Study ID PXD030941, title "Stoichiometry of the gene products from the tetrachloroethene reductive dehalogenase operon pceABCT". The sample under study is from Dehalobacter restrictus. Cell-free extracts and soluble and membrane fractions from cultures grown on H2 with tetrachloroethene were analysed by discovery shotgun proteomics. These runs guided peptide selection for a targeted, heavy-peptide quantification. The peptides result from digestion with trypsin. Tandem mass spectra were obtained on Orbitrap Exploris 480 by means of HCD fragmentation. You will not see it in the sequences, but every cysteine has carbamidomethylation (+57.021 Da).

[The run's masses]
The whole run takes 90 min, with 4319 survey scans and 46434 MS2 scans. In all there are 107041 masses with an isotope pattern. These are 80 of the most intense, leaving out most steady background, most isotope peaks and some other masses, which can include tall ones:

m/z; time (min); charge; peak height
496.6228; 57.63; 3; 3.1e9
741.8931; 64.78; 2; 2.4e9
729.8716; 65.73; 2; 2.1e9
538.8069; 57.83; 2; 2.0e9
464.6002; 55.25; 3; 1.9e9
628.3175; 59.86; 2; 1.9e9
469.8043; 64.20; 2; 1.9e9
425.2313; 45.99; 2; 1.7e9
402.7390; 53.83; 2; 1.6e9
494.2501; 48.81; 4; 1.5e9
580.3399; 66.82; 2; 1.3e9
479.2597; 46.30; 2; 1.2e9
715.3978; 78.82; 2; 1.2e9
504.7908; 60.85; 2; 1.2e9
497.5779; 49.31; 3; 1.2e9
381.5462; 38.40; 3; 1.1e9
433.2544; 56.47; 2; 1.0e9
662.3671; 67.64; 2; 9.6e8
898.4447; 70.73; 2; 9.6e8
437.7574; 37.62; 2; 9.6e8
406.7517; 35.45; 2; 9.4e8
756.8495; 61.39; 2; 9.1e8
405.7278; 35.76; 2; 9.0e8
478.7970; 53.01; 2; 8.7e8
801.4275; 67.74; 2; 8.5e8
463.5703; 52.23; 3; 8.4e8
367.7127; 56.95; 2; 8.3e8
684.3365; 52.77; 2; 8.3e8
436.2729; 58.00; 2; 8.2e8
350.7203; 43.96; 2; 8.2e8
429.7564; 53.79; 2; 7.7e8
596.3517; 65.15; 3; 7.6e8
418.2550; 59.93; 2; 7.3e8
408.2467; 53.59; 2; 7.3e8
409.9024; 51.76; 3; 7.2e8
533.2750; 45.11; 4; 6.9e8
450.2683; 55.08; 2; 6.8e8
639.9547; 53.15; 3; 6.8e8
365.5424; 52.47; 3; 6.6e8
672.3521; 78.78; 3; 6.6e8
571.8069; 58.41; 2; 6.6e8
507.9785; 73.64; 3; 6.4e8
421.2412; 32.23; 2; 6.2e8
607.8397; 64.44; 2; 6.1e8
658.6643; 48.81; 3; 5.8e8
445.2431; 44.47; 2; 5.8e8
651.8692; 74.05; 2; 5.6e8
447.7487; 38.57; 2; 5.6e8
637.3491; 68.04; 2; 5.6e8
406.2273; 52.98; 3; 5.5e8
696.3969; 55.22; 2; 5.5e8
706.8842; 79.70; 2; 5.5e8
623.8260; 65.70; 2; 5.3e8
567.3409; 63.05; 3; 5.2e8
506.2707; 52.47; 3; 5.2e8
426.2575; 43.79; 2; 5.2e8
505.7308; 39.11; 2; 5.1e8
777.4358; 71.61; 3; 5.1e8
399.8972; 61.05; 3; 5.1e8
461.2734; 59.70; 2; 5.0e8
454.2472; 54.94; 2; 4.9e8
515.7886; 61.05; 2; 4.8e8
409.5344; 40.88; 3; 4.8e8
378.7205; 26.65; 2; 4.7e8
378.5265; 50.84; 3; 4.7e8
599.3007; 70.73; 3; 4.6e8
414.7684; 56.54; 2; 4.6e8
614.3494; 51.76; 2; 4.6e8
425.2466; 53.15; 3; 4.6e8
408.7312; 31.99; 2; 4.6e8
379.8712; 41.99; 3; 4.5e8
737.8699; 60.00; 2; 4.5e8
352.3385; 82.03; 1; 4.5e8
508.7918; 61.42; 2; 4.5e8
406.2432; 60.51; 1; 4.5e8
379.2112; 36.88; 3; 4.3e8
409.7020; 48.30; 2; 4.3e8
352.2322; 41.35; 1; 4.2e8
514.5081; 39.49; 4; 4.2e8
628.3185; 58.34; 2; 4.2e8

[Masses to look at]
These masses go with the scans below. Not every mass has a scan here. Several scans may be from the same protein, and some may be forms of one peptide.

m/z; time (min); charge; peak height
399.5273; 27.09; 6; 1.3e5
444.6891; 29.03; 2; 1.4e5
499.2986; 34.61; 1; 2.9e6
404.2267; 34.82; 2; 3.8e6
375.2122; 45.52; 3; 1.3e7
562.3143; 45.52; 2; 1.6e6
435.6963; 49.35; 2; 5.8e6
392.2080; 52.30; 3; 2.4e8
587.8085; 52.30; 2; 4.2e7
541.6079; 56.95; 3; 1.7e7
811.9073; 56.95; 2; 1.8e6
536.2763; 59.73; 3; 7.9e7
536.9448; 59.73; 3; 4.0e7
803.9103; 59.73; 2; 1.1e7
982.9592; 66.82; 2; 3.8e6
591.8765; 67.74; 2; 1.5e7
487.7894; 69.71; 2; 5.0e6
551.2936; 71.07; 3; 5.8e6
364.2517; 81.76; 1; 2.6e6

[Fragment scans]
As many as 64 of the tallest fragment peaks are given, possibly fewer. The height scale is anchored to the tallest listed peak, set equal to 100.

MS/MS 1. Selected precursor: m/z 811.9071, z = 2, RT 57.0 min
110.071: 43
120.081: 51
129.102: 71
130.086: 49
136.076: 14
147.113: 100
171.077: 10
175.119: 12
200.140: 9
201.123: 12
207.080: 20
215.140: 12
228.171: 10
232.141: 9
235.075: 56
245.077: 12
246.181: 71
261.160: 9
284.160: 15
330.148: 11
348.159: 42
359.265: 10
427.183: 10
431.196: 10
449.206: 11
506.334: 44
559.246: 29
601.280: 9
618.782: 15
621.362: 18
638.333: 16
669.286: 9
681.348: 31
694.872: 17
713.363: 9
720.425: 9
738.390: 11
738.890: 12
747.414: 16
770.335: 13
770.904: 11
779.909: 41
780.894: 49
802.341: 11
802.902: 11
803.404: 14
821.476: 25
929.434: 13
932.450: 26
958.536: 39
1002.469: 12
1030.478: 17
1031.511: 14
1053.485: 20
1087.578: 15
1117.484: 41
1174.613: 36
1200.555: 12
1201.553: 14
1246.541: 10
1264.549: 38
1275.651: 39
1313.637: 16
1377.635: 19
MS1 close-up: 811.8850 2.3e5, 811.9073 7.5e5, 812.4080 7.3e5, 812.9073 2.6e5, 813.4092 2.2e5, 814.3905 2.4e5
Peaks accounted for:
147.11 → y1
246.18 → y2
359.27 → y3
506.33 → y4
621.36 → y5
720.43 → y6
821.48 → y7
958.54 → y8
1087.58 → y9
1174.61 → y10
1275.65 → y11
638.33 → y11++
694.87 → y12++
738.39 → y13++
235.08 → b2
348.16 → b3
449.21 → b4
802.34 → b7
1117.48 → b10
559.25 → b10++
1264.55 → b11
1377.64 → b12
129.10 → y1-H2O
130.09 → y1-NH3
228.17 → y2-H2O
171.08 → b2-CH4SO
284.16 → b3-CH4SO
330.15 → b3-H2O
431.20 → b4-H2O
601.28 → b6-CH4SO
1053.49 → b10-CH4SO
1200.56 → b11-CH4SO
1246.54 → b11-H2O
1313.64 → b12-CH4SO
207.08 → a2
779.91 → p-CH4SO++
802.90 → p-H2O++
201.12 → internal SL
215.14 → internal LT
261.16 → internal FL
110.07 → immonium H
120.08 → immonium F
738.89 → y13++ iso1
803.40 → p-H2O++ iso1
1201.55 → b11-CH4SO iso1
Shortlist:
  M[Oxidation]SLTSEHTVDFLVK (99%)

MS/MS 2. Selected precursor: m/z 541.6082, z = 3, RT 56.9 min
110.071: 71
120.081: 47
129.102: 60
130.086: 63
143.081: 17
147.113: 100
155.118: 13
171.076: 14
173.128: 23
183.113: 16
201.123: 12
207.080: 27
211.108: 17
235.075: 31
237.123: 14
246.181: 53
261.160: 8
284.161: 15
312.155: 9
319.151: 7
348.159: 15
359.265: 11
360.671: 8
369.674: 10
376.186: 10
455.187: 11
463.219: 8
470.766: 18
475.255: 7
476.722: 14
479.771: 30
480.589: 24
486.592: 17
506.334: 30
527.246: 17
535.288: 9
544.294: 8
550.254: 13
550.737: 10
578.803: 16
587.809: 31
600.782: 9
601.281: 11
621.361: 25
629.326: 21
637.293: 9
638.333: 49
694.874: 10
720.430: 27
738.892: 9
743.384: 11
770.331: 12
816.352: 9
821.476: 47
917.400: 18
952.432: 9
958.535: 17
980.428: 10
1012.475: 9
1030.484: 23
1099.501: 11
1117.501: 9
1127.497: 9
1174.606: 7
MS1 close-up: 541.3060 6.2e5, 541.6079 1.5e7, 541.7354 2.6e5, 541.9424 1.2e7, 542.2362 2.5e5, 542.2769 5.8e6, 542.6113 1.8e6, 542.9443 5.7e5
The same neutral mass as scan 1, in a different charge state and at about the same time. Recurring here: scan 1's y4, y5, y6, y7, y8, y10, y11++ and y12++.
Peaks accounted for:
147.11 → y1
246.18 → y2
359.27 → y3
506.33 → y4
621.36 → y5
720.43 → y6
821.48 → y7
958.54 → y8
479.77 → y8++
544.29 → y9++
1174.61 → y10
587.81 → y10++
638.33 → y11++
694.87 → y12++
235.08 → b2
348.16 → b3
129.10 → y1-H2O
130.09 → y1-NH3
470.77 → y8-H2O++
535.29 → y9-H2O++
578.80 → y10-H2O++
629.33 → y11-H2O++
171.08 → b2-CH4SO
284.16 → b3-CH4SO
601.28 → b6-CH4SO
207.08 → a2
173.13 → internal SL-CO
183.11 → internal SL-H2O
201.12 → internal SL
261.16 → internal FL
376.19 → internal DFL
455.19 → internal TSEH
463.22 → internal TVDF
475.26 → internal VDFL
110.07 → immonium H
120.08 → immonium F
Shortlist:
  M[Oxidation]SLTSEHTVDFLVK (99%)

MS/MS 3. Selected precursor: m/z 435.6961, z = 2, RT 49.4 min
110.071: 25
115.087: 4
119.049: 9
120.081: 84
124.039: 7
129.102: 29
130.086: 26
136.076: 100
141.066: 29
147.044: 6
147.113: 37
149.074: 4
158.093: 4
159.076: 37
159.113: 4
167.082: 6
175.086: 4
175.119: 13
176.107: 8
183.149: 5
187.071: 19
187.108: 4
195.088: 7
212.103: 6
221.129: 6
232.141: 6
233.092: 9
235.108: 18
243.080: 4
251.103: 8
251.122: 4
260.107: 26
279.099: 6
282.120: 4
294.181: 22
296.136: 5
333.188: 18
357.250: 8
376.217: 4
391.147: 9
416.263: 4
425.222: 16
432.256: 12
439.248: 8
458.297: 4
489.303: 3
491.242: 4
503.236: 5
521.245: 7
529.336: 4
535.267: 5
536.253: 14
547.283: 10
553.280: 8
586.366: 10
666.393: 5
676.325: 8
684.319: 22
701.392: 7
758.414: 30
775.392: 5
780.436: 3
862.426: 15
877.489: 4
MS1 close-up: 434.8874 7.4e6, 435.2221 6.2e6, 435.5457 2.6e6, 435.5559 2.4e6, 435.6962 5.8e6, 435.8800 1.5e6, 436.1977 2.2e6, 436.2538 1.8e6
Peaks accounted for:
147.11 → y1
294.18 → y2
425.22 → y3
553.28 → y4
684.32 → y5
187.07 → b2
129.10 → y1-H2O
130.09 → y1-NH3
535.27 → y4-H2O
536.25 → y4-NH3
159.08 → a2
391.15 → internal MQM
120.08 → immonium F
Shortlist:
  GEMQMFK (90%)

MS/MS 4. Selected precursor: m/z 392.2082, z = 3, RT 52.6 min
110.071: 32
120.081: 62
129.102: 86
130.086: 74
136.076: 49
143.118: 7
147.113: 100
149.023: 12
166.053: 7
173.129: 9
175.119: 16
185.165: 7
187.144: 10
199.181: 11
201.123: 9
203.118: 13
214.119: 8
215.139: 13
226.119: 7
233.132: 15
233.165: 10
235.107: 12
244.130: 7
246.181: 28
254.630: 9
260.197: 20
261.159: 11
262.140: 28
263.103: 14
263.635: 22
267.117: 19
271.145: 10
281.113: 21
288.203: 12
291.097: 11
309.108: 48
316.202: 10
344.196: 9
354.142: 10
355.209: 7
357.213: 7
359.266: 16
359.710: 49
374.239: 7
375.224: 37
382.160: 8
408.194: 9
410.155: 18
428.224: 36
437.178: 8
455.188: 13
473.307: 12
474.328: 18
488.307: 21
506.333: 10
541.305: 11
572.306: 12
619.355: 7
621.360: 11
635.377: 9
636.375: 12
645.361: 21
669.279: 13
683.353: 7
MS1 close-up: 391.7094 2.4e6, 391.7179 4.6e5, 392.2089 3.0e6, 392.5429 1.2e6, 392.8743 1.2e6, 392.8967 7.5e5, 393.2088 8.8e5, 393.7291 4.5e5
Against scan 1, this peptide measures about 448.20 Da lighter. The peaks in common include scan 1's y1, y2, y3, y4 and y5. Moved by the same mass: that scan's b7 to 354.14 (b3 here), b10 to 669.28 (b6 here).
Peaks accounted for:
147.11 → y1
246.18 → y2
359.27 → y3
506.33 → y4
621.36 → y5
354.14 → b3
455.19 → b4
669.28 → b6
129.10 → y1-H2O
130.09 → y1-NH3
437.18 → b4-H2O
110.07 → immonium H
120.08 → immonium F
Shortlist:
  SEHTVDFLVK (99%)

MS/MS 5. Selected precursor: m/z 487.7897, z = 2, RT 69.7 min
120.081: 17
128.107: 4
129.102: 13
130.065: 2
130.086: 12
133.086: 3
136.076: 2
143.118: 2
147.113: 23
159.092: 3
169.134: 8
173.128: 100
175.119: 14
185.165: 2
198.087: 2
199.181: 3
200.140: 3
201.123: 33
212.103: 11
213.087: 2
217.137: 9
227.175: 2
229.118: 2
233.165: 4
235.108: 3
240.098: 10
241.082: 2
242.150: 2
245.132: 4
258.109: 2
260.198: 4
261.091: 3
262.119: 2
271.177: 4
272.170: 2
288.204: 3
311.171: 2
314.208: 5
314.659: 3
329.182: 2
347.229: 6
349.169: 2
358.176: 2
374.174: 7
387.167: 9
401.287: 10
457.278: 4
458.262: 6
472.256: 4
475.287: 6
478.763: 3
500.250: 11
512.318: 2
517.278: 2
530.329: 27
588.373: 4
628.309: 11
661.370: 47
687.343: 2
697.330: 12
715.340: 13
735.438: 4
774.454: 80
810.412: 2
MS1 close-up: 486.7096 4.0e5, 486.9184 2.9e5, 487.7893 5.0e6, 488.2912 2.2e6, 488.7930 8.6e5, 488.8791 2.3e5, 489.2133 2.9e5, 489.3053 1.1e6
Peaks accounted for:
175.12 → y1
288.20 → y2
401.29 → y3
530.33 → y4
661.37 → y5
774.45 → y6
201.12 → b2
314.21 → b3
271.18 → y2-NH3
512.32 → y4-H2O
173.13 → a2
199.18 → internal IL-CO
217.14 → internal LM-CO
227.18 → internal IL
245.13 → internal LM
261.09 → internal ME
374.17 → internal LME
Shortlist:
  SILMEILR (98%)

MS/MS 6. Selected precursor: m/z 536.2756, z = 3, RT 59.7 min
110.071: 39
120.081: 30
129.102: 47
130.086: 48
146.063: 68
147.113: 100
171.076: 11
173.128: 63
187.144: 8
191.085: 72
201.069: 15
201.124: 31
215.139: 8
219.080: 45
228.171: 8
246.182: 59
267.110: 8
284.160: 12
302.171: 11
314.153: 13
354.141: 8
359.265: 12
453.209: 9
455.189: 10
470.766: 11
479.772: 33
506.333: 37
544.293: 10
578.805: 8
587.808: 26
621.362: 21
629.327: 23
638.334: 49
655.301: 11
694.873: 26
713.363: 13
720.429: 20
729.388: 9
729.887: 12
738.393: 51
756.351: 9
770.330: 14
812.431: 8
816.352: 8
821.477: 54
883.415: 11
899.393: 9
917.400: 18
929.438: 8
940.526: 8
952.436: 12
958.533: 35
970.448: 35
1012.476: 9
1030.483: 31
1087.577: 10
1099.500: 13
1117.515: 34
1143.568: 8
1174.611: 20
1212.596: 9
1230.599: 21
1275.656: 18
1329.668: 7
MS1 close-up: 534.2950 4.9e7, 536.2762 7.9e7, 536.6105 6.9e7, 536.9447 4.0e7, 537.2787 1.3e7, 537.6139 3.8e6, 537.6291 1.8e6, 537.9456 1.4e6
Relative to scan 1, the neutral mass is about 15.99 Da lighter. Recurring here: that scan's y7, y8, y9, y10, y11, y11++, y12++ and y13++. Moved by the same mass: that scan's b2 to 219.08.
Peaks accounted for:
147.11 → y1
246.18 → y2
359.27 → y3
506.33 → y4
621.36 → y5
720.43 → y6
821.48 → y7
958.53 → y8
479.77 → y8++
1087.58 → y9
544.29 → y9++
1174.61 → y10
587.81 → y10++
1275.66 → y11
638.33 → y11++
694.87 → y12++
738.39 → y13++
219.08 → b2
129.10 → y1-H2O
130.09 → y1-NH3
228.17 → y2-H2O
940.53 → y8-H2O
470.77 → y8-H2O++
578.81 → y10-H2O++
629.33 → y11-H2O++
729.39 → y13-H2O++
201.07 → b2-H2O
314.15 → b3-H2O
191.09 → a2
173.13 → internal SL-CO
187.14 → internal LT-CO
201.12 → internal SL
215.14 → internal LT
267.11 → internal EH
284.16 → internal SLT-H2O
302.17 → internal SLT
354.14 → internal SEH
453.21 → internal HTVD
455.19 → internal TSEH
110.07 → immonium H
120.08 → immonium F
729.89 → y13-H2O++ iso1
Shortlist:
  MSLTSEHTVDFLVK (99%)

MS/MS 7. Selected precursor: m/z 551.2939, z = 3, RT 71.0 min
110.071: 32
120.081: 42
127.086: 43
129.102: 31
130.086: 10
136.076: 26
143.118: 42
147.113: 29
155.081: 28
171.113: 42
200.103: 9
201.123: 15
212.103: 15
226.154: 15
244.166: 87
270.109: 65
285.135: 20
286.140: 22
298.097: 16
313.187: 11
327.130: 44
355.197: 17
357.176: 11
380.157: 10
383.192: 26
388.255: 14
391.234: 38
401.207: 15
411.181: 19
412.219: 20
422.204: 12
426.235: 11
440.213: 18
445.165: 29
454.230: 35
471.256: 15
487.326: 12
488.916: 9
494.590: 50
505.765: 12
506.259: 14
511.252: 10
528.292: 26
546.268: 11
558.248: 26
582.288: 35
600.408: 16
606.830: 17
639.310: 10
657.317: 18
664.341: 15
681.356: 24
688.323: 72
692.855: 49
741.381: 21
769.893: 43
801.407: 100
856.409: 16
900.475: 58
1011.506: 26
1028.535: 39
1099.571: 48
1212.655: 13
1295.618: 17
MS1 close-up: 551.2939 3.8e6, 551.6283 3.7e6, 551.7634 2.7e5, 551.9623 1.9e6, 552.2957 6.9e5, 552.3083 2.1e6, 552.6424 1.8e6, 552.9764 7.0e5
Peaks accounted for:
147.11 → y1
244.17 → y2
391.23 → y3
528.29 → y4
688.32 → y5
801.41 → y6
401.21 → y6++
900.48 → y7
1028.54 → y8
1099.57 → y9
1212.66 → y10
606.83 → y10++
664.34 → y11++
692.86 → y12++
741.38 → y13++
494.59 → y13+++
769.89 → y14++
171.11 → b2
440.21 → b5
129.10 → y1-H2O
130.09 → y1-NH3
226.15 → y2-H2O
1011.51 → y8-NH3
506.26 → y8-NH3++
422.20 → b5-H2O
143.12 → a2
412.22 → a5
127.09 → internal GP-CO
155.08 → internal GP
200.10 → internal AQ
212.10 → internal GPG
270.11 → internal PGD
285.14 → internal HF
286.14 → internal GDL
298.10 → internal CH
313.19 → internal LAQ
327.13 → internal GPGD
357.18 → internal GDLA
383.19 → internal PGDL
411.18 → internal LCH
445.17 → internal CHF
454.23 → internal PGDLA
558.25 → internal LCHF
582.29 → internal PGDLAQ
110.07 → immonium H
120.08 → immonium F
Shortlist:
  IGPGDLAQVLCHFPK (99%)

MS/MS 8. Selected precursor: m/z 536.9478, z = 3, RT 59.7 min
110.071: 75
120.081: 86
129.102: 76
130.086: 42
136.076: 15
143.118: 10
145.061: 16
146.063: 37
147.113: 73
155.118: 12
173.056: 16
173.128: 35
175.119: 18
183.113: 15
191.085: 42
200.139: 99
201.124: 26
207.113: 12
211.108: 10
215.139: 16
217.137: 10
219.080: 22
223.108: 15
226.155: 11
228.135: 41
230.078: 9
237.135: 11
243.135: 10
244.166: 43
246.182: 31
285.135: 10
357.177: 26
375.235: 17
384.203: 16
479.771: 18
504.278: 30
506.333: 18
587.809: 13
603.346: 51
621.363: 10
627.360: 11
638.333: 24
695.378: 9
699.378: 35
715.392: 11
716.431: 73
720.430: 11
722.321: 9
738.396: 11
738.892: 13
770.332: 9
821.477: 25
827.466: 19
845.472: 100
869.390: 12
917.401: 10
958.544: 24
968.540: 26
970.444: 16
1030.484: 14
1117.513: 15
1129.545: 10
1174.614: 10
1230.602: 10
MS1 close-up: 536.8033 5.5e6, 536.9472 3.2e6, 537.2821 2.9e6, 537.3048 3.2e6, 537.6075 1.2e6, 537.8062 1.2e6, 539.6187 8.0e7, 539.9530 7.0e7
Peaks accounted for:
147.11 → y1
246.18 → y2
506.33 → y4
621.36 → y5
720.43 → y6
821.48 → y7
958.54 → y8
479.77 → y8++
1174.61 → y10
587.81 → y10++
638.33 → y11++
738.40 → y13++
219.08 → b2
129.10 → y1-H2O
130.09 → y1-NH3
603.35 → y5-H2O
869.39 → b8-H2O
191.09 → a2
110.07 → immonium H
120.08 → immonium F
738.89 → y13++ iso1
Shortlist:
  MSLTSEHTVDFLVK isolated at M+2 (99%)

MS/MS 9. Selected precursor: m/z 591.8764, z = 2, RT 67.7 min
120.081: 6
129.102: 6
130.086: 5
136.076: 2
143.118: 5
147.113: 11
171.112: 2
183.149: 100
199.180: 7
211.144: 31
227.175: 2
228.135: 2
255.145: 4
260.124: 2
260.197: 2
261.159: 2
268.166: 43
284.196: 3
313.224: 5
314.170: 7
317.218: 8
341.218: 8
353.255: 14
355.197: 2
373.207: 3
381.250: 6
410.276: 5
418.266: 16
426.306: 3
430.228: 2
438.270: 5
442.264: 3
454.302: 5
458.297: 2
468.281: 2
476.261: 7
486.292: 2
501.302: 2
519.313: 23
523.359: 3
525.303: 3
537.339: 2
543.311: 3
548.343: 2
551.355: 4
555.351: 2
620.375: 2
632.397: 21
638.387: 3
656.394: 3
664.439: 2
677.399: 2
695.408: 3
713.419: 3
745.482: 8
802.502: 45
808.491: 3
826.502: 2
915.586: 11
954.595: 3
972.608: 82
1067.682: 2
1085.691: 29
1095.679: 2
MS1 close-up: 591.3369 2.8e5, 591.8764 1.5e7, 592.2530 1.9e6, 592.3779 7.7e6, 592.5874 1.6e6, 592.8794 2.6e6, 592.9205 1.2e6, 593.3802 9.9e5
Peaks accounted for:
147.11 → y1
260.20 → y2
317.22 → y3
418.27 → y4
519.31 → y5
632.40 → y6
745.48 → y7
802.50 → y8
915.59 → y9
458.30 → y9++
972.61 → y10
1085.69 → y11
211.14 → b2
268.17 → b3
381.25 → b4
438.27 → b5
551.36 → b6
664.44 → b7
129.10 → y1-H2O
130.09 → y1-NH3
501.30 → y5-H2O
954.60 → y10-H2O
1067.68 → y11-H2O
183.15 → a2
353.26 → a4
410.28 → a5
523.36 → a6
143.12 → internal LG-CO
171.11 → internal LG
199.18 → internal II-CO
227.18 → internal II
228.14 → internal GLG
260.12 → internal TTG
284.20 → internal LGL
341.22 → internal LGLG
373.21 → internal ITTG
Shortlist:
  PLGLGIITTGIK (99%)

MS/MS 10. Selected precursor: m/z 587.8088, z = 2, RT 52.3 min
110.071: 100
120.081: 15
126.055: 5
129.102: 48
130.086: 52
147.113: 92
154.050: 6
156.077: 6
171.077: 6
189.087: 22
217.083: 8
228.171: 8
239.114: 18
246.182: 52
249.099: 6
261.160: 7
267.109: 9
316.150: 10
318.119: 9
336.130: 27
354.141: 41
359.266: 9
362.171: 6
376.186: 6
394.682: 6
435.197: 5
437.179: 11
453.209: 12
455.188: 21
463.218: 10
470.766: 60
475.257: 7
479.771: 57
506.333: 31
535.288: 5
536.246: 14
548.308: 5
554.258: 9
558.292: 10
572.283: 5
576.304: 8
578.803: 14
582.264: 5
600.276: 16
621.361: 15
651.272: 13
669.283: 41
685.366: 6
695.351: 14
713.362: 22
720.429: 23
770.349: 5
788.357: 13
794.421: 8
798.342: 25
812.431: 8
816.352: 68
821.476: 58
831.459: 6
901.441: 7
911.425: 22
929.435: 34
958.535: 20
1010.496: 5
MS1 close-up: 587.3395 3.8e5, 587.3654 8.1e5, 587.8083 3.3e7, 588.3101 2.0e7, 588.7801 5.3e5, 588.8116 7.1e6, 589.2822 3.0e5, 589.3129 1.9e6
Same neutral mass as scan 4, at another charge and at about the same time. Shared peaks include that scan's b3, b4, b6, y1, y2, y3, y4 and y5.
Peaks accounted for:
147.11 → y1
246.18 → y2
359.27 → y3
506.33 → y4
621.36 → y5
720.43 → y6
821.48 → y7
958.54 → y8
479.77 → y8++
217.08 → b2
354.14 → b3
455.19 → b4
554.26 → b5
669.28 → b6
816.35 → b7
929.44 → b8
129.10 → y1-H2O
130.09 → y1-NH3
228.17 → y2-H2O
470.77 → y8-H2O++
535.29 → y9-H2O++
336.13 → b3-H2O
437.18 → b4-H2O
536.25 → b5-H2O
651.27 → b6-H2O
798.34 → b7-H2O
911.43 → b8-H2O
1010.50 → b9-H2O
189.09 → a2
788.36 → a7
901.44 → a8
578.80 → p-H2O++
239.11 → internal HT
249.10 → internal EH-H2O
261.16 → internal FL
267.11 → internal EH
316.15 → internal TVD
362.17 → internal VDF
376.19 → internal DFL
453.21 → internal HTVD
463.22 → internal TVDF
475.26 → internal VDFL
110.07 → immonium H
120.08 → immonium F
Shortlist:
  SEHTVDFLVK (99%)

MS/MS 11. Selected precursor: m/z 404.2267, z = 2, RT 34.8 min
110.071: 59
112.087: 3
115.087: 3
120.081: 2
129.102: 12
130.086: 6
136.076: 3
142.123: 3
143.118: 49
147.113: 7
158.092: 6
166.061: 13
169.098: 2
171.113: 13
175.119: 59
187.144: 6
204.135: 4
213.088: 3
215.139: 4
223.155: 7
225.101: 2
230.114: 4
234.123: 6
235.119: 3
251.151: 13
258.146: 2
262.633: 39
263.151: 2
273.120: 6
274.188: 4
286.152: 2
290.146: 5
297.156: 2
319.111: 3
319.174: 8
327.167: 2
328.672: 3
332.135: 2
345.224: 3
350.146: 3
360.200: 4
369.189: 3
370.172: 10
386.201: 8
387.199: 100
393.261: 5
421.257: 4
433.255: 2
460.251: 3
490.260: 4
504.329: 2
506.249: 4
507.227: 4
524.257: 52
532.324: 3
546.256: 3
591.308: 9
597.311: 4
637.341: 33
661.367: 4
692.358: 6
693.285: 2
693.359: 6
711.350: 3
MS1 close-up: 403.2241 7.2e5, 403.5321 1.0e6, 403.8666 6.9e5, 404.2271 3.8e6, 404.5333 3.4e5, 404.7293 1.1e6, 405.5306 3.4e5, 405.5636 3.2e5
Peaks accounted for:
175.12 → y1
290.15 → y2
387.20 → y3
524.26 → y4
262.63 → y4++
637.34 → y5
319.17 → y5++
171.11 → b2
421.26 → b4
158.09 → y1-NH3
273.12 → y2-NH3
369.19 → y3-H2O
370.17 → y3-NH3
506.25 → y4-H2O
507.23 → y4-NH3
143.12 → a2
393.26 → a4
213.09 → internal PD
223.16 → internal IH-CO
235.12 → internal HP
251.15 → internal IH
350.15 → internal HPD
110.07 → immonium H
112.09 → immonium R-NH3
Shortlist:
  GIIHPDR (99%)

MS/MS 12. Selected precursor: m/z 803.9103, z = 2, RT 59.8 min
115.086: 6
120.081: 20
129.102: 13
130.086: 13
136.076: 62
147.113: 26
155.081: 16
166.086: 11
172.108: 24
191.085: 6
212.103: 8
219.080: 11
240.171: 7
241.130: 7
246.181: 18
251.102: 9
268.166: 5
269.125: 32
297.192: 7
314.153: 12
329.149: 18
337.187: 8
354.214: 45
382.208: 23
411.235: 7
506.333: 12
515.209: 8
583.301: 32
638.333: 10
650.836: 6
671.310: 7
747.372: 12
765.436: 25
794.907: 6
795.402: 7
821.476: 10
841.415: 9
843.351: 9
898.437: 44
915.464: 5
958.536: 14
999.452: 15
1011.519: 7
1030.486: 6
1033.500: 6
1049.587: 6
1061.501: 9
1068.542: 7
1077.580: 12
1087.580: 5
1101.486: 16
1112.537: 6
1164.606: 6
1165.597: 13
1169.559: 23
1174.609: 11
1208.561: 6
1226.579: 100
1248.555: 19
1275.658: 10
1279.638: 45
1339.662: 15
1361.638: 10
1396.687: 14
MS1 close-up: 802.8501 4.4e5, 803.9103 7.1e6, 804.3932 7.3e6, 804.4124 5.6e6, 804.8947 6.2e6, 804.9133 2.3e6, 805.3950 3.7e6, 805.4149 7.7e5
The same neutral mass as scan 6, at another charge and at about the same time. Recurring here: that scan's y2, y4, y7, y8, y9, y10, y11 and y11++.
Peaks accounted for:
147.11 → y1
246.18 → y2
506.33 → y4
821.48 → y7
958.54 → y8
1087.58 → y9
1174.61 → y10
1275.66 → y11
638.33 → y11++
219.08 → b2
1101.49 → b10
1248.56 → b11
1361.64 → b12
129.10 → y1-H2O
130.09 → y1-NH3
314.15 → b3-H2O
191.09 → a2
794.91 → p-H2O++
795.40 → p-NH3++
120.08 → immonium F
Shortlist:
  MSLTSEHTVDFLVK (99%)

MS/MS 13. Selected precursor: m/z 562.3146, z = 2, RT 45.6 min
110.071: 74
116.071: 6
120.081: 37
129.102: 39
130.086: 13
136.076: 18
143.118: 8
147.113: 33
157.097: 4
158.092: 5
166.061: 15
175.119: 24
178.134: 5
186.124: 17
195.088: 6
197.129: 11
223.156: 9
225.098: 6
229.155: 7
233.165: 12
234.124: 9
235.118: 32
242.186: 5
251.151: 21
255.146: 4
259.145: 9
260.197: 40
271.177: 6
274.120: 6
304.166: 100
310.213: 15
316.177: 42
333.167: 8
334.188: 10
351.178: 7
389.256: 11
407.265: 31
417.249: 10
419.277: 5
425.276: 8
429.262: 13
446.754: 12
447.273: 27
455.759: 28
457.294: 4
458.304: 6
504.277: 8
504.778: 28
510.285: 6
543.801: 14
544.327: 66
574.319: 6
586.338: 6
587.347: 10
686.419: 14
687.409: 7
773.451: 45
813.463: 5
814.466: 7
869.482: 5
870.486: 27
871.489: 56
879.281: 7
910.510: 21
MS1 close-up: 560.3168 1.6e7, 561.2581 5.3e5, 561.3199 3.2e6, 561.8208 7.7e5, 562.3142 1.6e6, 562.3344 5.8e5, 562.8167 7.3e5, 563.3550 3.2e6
Peaks accounted for:
175.12 → y1
458.30 → y4
587.35 → y5
686.42 → y6
773.45 → y7
910.51 → y8
455.76 → y8++
351.18 → b3
158.09 → y1-NH3
333.17 → b3-H2O
186.12 → a2
110.07 → immonium H
Shortlist:
  NVHSVEIIGR (99%)

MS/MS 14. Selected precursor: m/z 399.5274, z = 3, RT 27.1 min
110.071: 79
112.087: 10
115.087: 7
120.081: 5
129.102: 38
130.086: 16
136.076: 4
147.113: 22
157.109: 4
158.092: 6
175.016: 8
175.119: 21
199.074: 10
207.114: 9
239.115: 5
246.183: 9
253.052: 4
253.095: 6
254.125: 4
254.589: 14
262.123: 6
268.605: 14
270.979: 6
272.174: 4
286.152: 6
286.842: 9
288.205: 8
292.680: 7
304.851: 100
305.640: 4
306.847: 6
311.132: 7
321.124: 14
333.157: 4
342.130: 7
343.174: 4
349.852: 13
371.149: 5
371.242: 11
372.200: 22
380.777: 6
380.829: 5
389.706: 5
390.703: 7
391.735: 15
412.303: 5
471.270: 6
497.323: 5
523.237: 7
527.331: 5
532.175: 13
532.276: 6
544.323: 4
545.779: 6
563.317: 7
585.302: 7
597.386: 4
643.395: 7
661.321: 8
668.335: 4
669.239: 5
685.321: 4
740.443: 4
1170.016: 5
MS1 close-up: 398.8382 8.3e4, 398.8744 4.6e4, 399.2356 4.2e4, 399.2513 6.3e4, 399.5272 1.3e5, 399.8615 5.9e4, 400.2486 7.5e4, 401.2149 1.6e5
Peaks accounted for: no ion series assigned
Shortlist: no peptide assigned

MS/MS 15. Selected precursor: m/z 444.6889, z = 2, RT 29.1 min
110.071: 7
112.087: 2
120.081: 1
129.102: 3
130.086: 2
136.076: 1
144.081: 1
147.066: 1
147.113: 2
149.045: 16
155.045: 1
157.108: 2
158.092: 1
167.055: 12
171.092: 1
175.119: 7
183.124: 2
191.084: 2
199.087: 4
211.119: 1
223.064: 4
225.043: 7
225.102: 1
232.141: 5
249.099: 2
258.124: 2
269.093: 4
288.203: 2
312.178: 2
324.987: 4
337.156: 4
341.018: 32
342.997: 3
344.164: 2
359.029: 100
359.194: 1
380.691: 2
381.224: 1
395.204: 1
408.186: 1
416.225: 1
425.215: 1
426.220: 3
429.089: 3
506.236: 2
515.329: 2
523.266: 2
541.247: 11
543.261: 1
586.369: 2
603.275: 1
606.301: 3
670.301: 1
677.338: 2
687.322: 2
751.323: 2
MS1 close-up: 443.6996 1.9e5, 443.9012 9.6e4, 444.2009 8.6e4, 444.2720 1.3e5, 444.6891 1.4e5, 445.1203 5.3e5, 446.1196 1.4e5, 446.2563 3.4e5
Peaks accounted for:
175.12 → y1
232.14 → y2
395.20 → y3
523.27 → y4
670.30 → y5
157.11 → y1-H2O
158.09 → y1-NH3
506.24 → y4-NH3
606.30 → y5-CH4SO
677.34 → y6-CH4SO
191.08 → a2
112.09 → immonium R-NH3
136.08 → immonium Y
Shortlist:
  M[Oxidation]AM[Oxidation]QYGR (90%)

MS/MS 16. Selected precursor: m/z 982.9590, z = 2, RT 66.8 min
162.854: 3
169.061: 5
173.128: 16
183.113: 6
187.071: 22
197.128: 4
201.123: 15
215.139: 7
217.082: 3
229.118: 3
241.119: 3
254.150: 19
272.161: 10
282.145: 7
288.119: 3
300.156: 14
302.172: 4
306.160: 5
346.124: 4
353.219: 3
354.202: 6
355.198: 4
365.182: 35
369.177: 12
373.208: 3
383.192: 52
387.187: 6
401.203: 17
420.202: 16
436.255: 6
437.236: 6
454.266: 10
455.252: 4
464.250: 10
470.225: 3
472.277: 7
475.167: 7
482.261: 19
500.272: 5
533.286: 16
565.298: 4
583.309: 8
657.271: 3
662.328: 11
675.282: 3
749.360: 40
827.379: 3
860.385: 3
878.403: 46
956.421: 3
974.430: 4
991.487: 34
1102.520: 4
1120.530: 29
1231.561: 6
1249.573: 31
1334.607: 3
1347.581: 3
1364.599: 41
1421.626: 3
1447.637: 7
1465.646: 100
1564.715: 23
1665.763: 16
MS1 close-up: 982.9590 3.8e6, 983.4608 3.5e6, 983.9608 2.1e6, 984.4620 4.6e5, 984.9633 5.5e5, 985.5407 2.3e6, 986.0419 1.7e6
Peaks accounted for:
306.16 → y2
420.20 → y3
533.29 → y4
662.33 → y5
749.36 → y6
878.40 → y7
991.49 → y8
1120.53 → y9
1249.57 → y10
1364.60 → y11
1465.65 → y12
1564.72 → y13
1665.76 → y14
187.07 → b2
300.16 → b3
401.20 → b4
500.27 → b5
974.43 → b9
860.39 → y7-H2O
1102.52 → y9-H2O
1231.56 → y10-H2O
1347.58 → y11-NH3
1447.64 → y12-H2O
169.06 → b2-H2O
282.15 → b3-H2O
383.19 → b4-H2O
482.26 → b5-H2O
583.31 → b6-H2O
827.38 → b8-H2O
956.42 → b9-H2O
272.16 → a3
373.21 → a4
472.28 → a5
173.13 → internal TV-CO
183.11 → internal TV-H2O
197.13 → internal IT-H2O
201.12 → internal TV
215.14 → internal IT
217.08 → internal TD
302.17 → internal TVT
346.12 → internal TDE
475.17 → internal TDEE
Shortlist:
  EGITVTDEEIESEINRM (99%)

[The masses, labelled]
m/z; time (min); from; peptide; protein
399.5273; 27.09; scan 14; unassigned; -
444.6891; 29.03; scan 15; M[Oxidation]AM[Oxidation]QYGR; tig
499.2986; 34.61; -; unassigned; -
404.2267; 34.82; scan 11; GIIHPDR; selD
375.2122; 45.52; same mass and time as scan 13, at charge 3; NVHSVEIIGR; selD
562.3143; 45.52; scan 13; NVHSVEIIGR; selD
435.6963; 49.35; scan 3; GEMQMFK; tig
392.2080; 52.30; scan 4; SEHTVDFLVK; tig
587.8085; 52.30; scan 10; SEHTVDFLVK; tig
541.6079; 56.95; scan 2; M[Oxidation]SLTSEHTVDFLVK; tig
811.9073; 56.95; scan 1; M[Oxidation]SLTSEHTVDFLVK; tig
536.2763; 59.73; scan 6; MSLTSEHTVDFLVK; tig
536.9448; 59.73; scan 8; MSLTSEHTVDFLVK isolated at M+2; tig
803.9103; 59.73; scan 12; MSLTSEHTVDFLVK; tig
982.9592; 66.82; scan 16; EGITVTDEEIESEINRM; tig
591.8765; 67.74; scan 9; PLGLGIITTGIK; selD
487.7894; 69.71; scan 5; SILMEILR; selD
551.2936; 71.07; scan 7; IGPGDLAQVLCHFPK; selD
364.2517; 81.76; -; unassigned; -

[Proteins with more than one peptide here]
- Scans 1, 2, 3, 4, 6, 8, 10, 12, 15 and 16: 5 peptides of Trigger factor (tig, A0A857DJN7). These scans cover residues 369-391 and 404-424 of its 449 residues.
- Scans 5, 7, 9, 11 and 13: 5 peptides of Selenide, water dikinase (selD, A0A857DLB0). These scans cover residues 21-35, 116-123, 155-161, 179-190 and 326-335 of its 364 residues.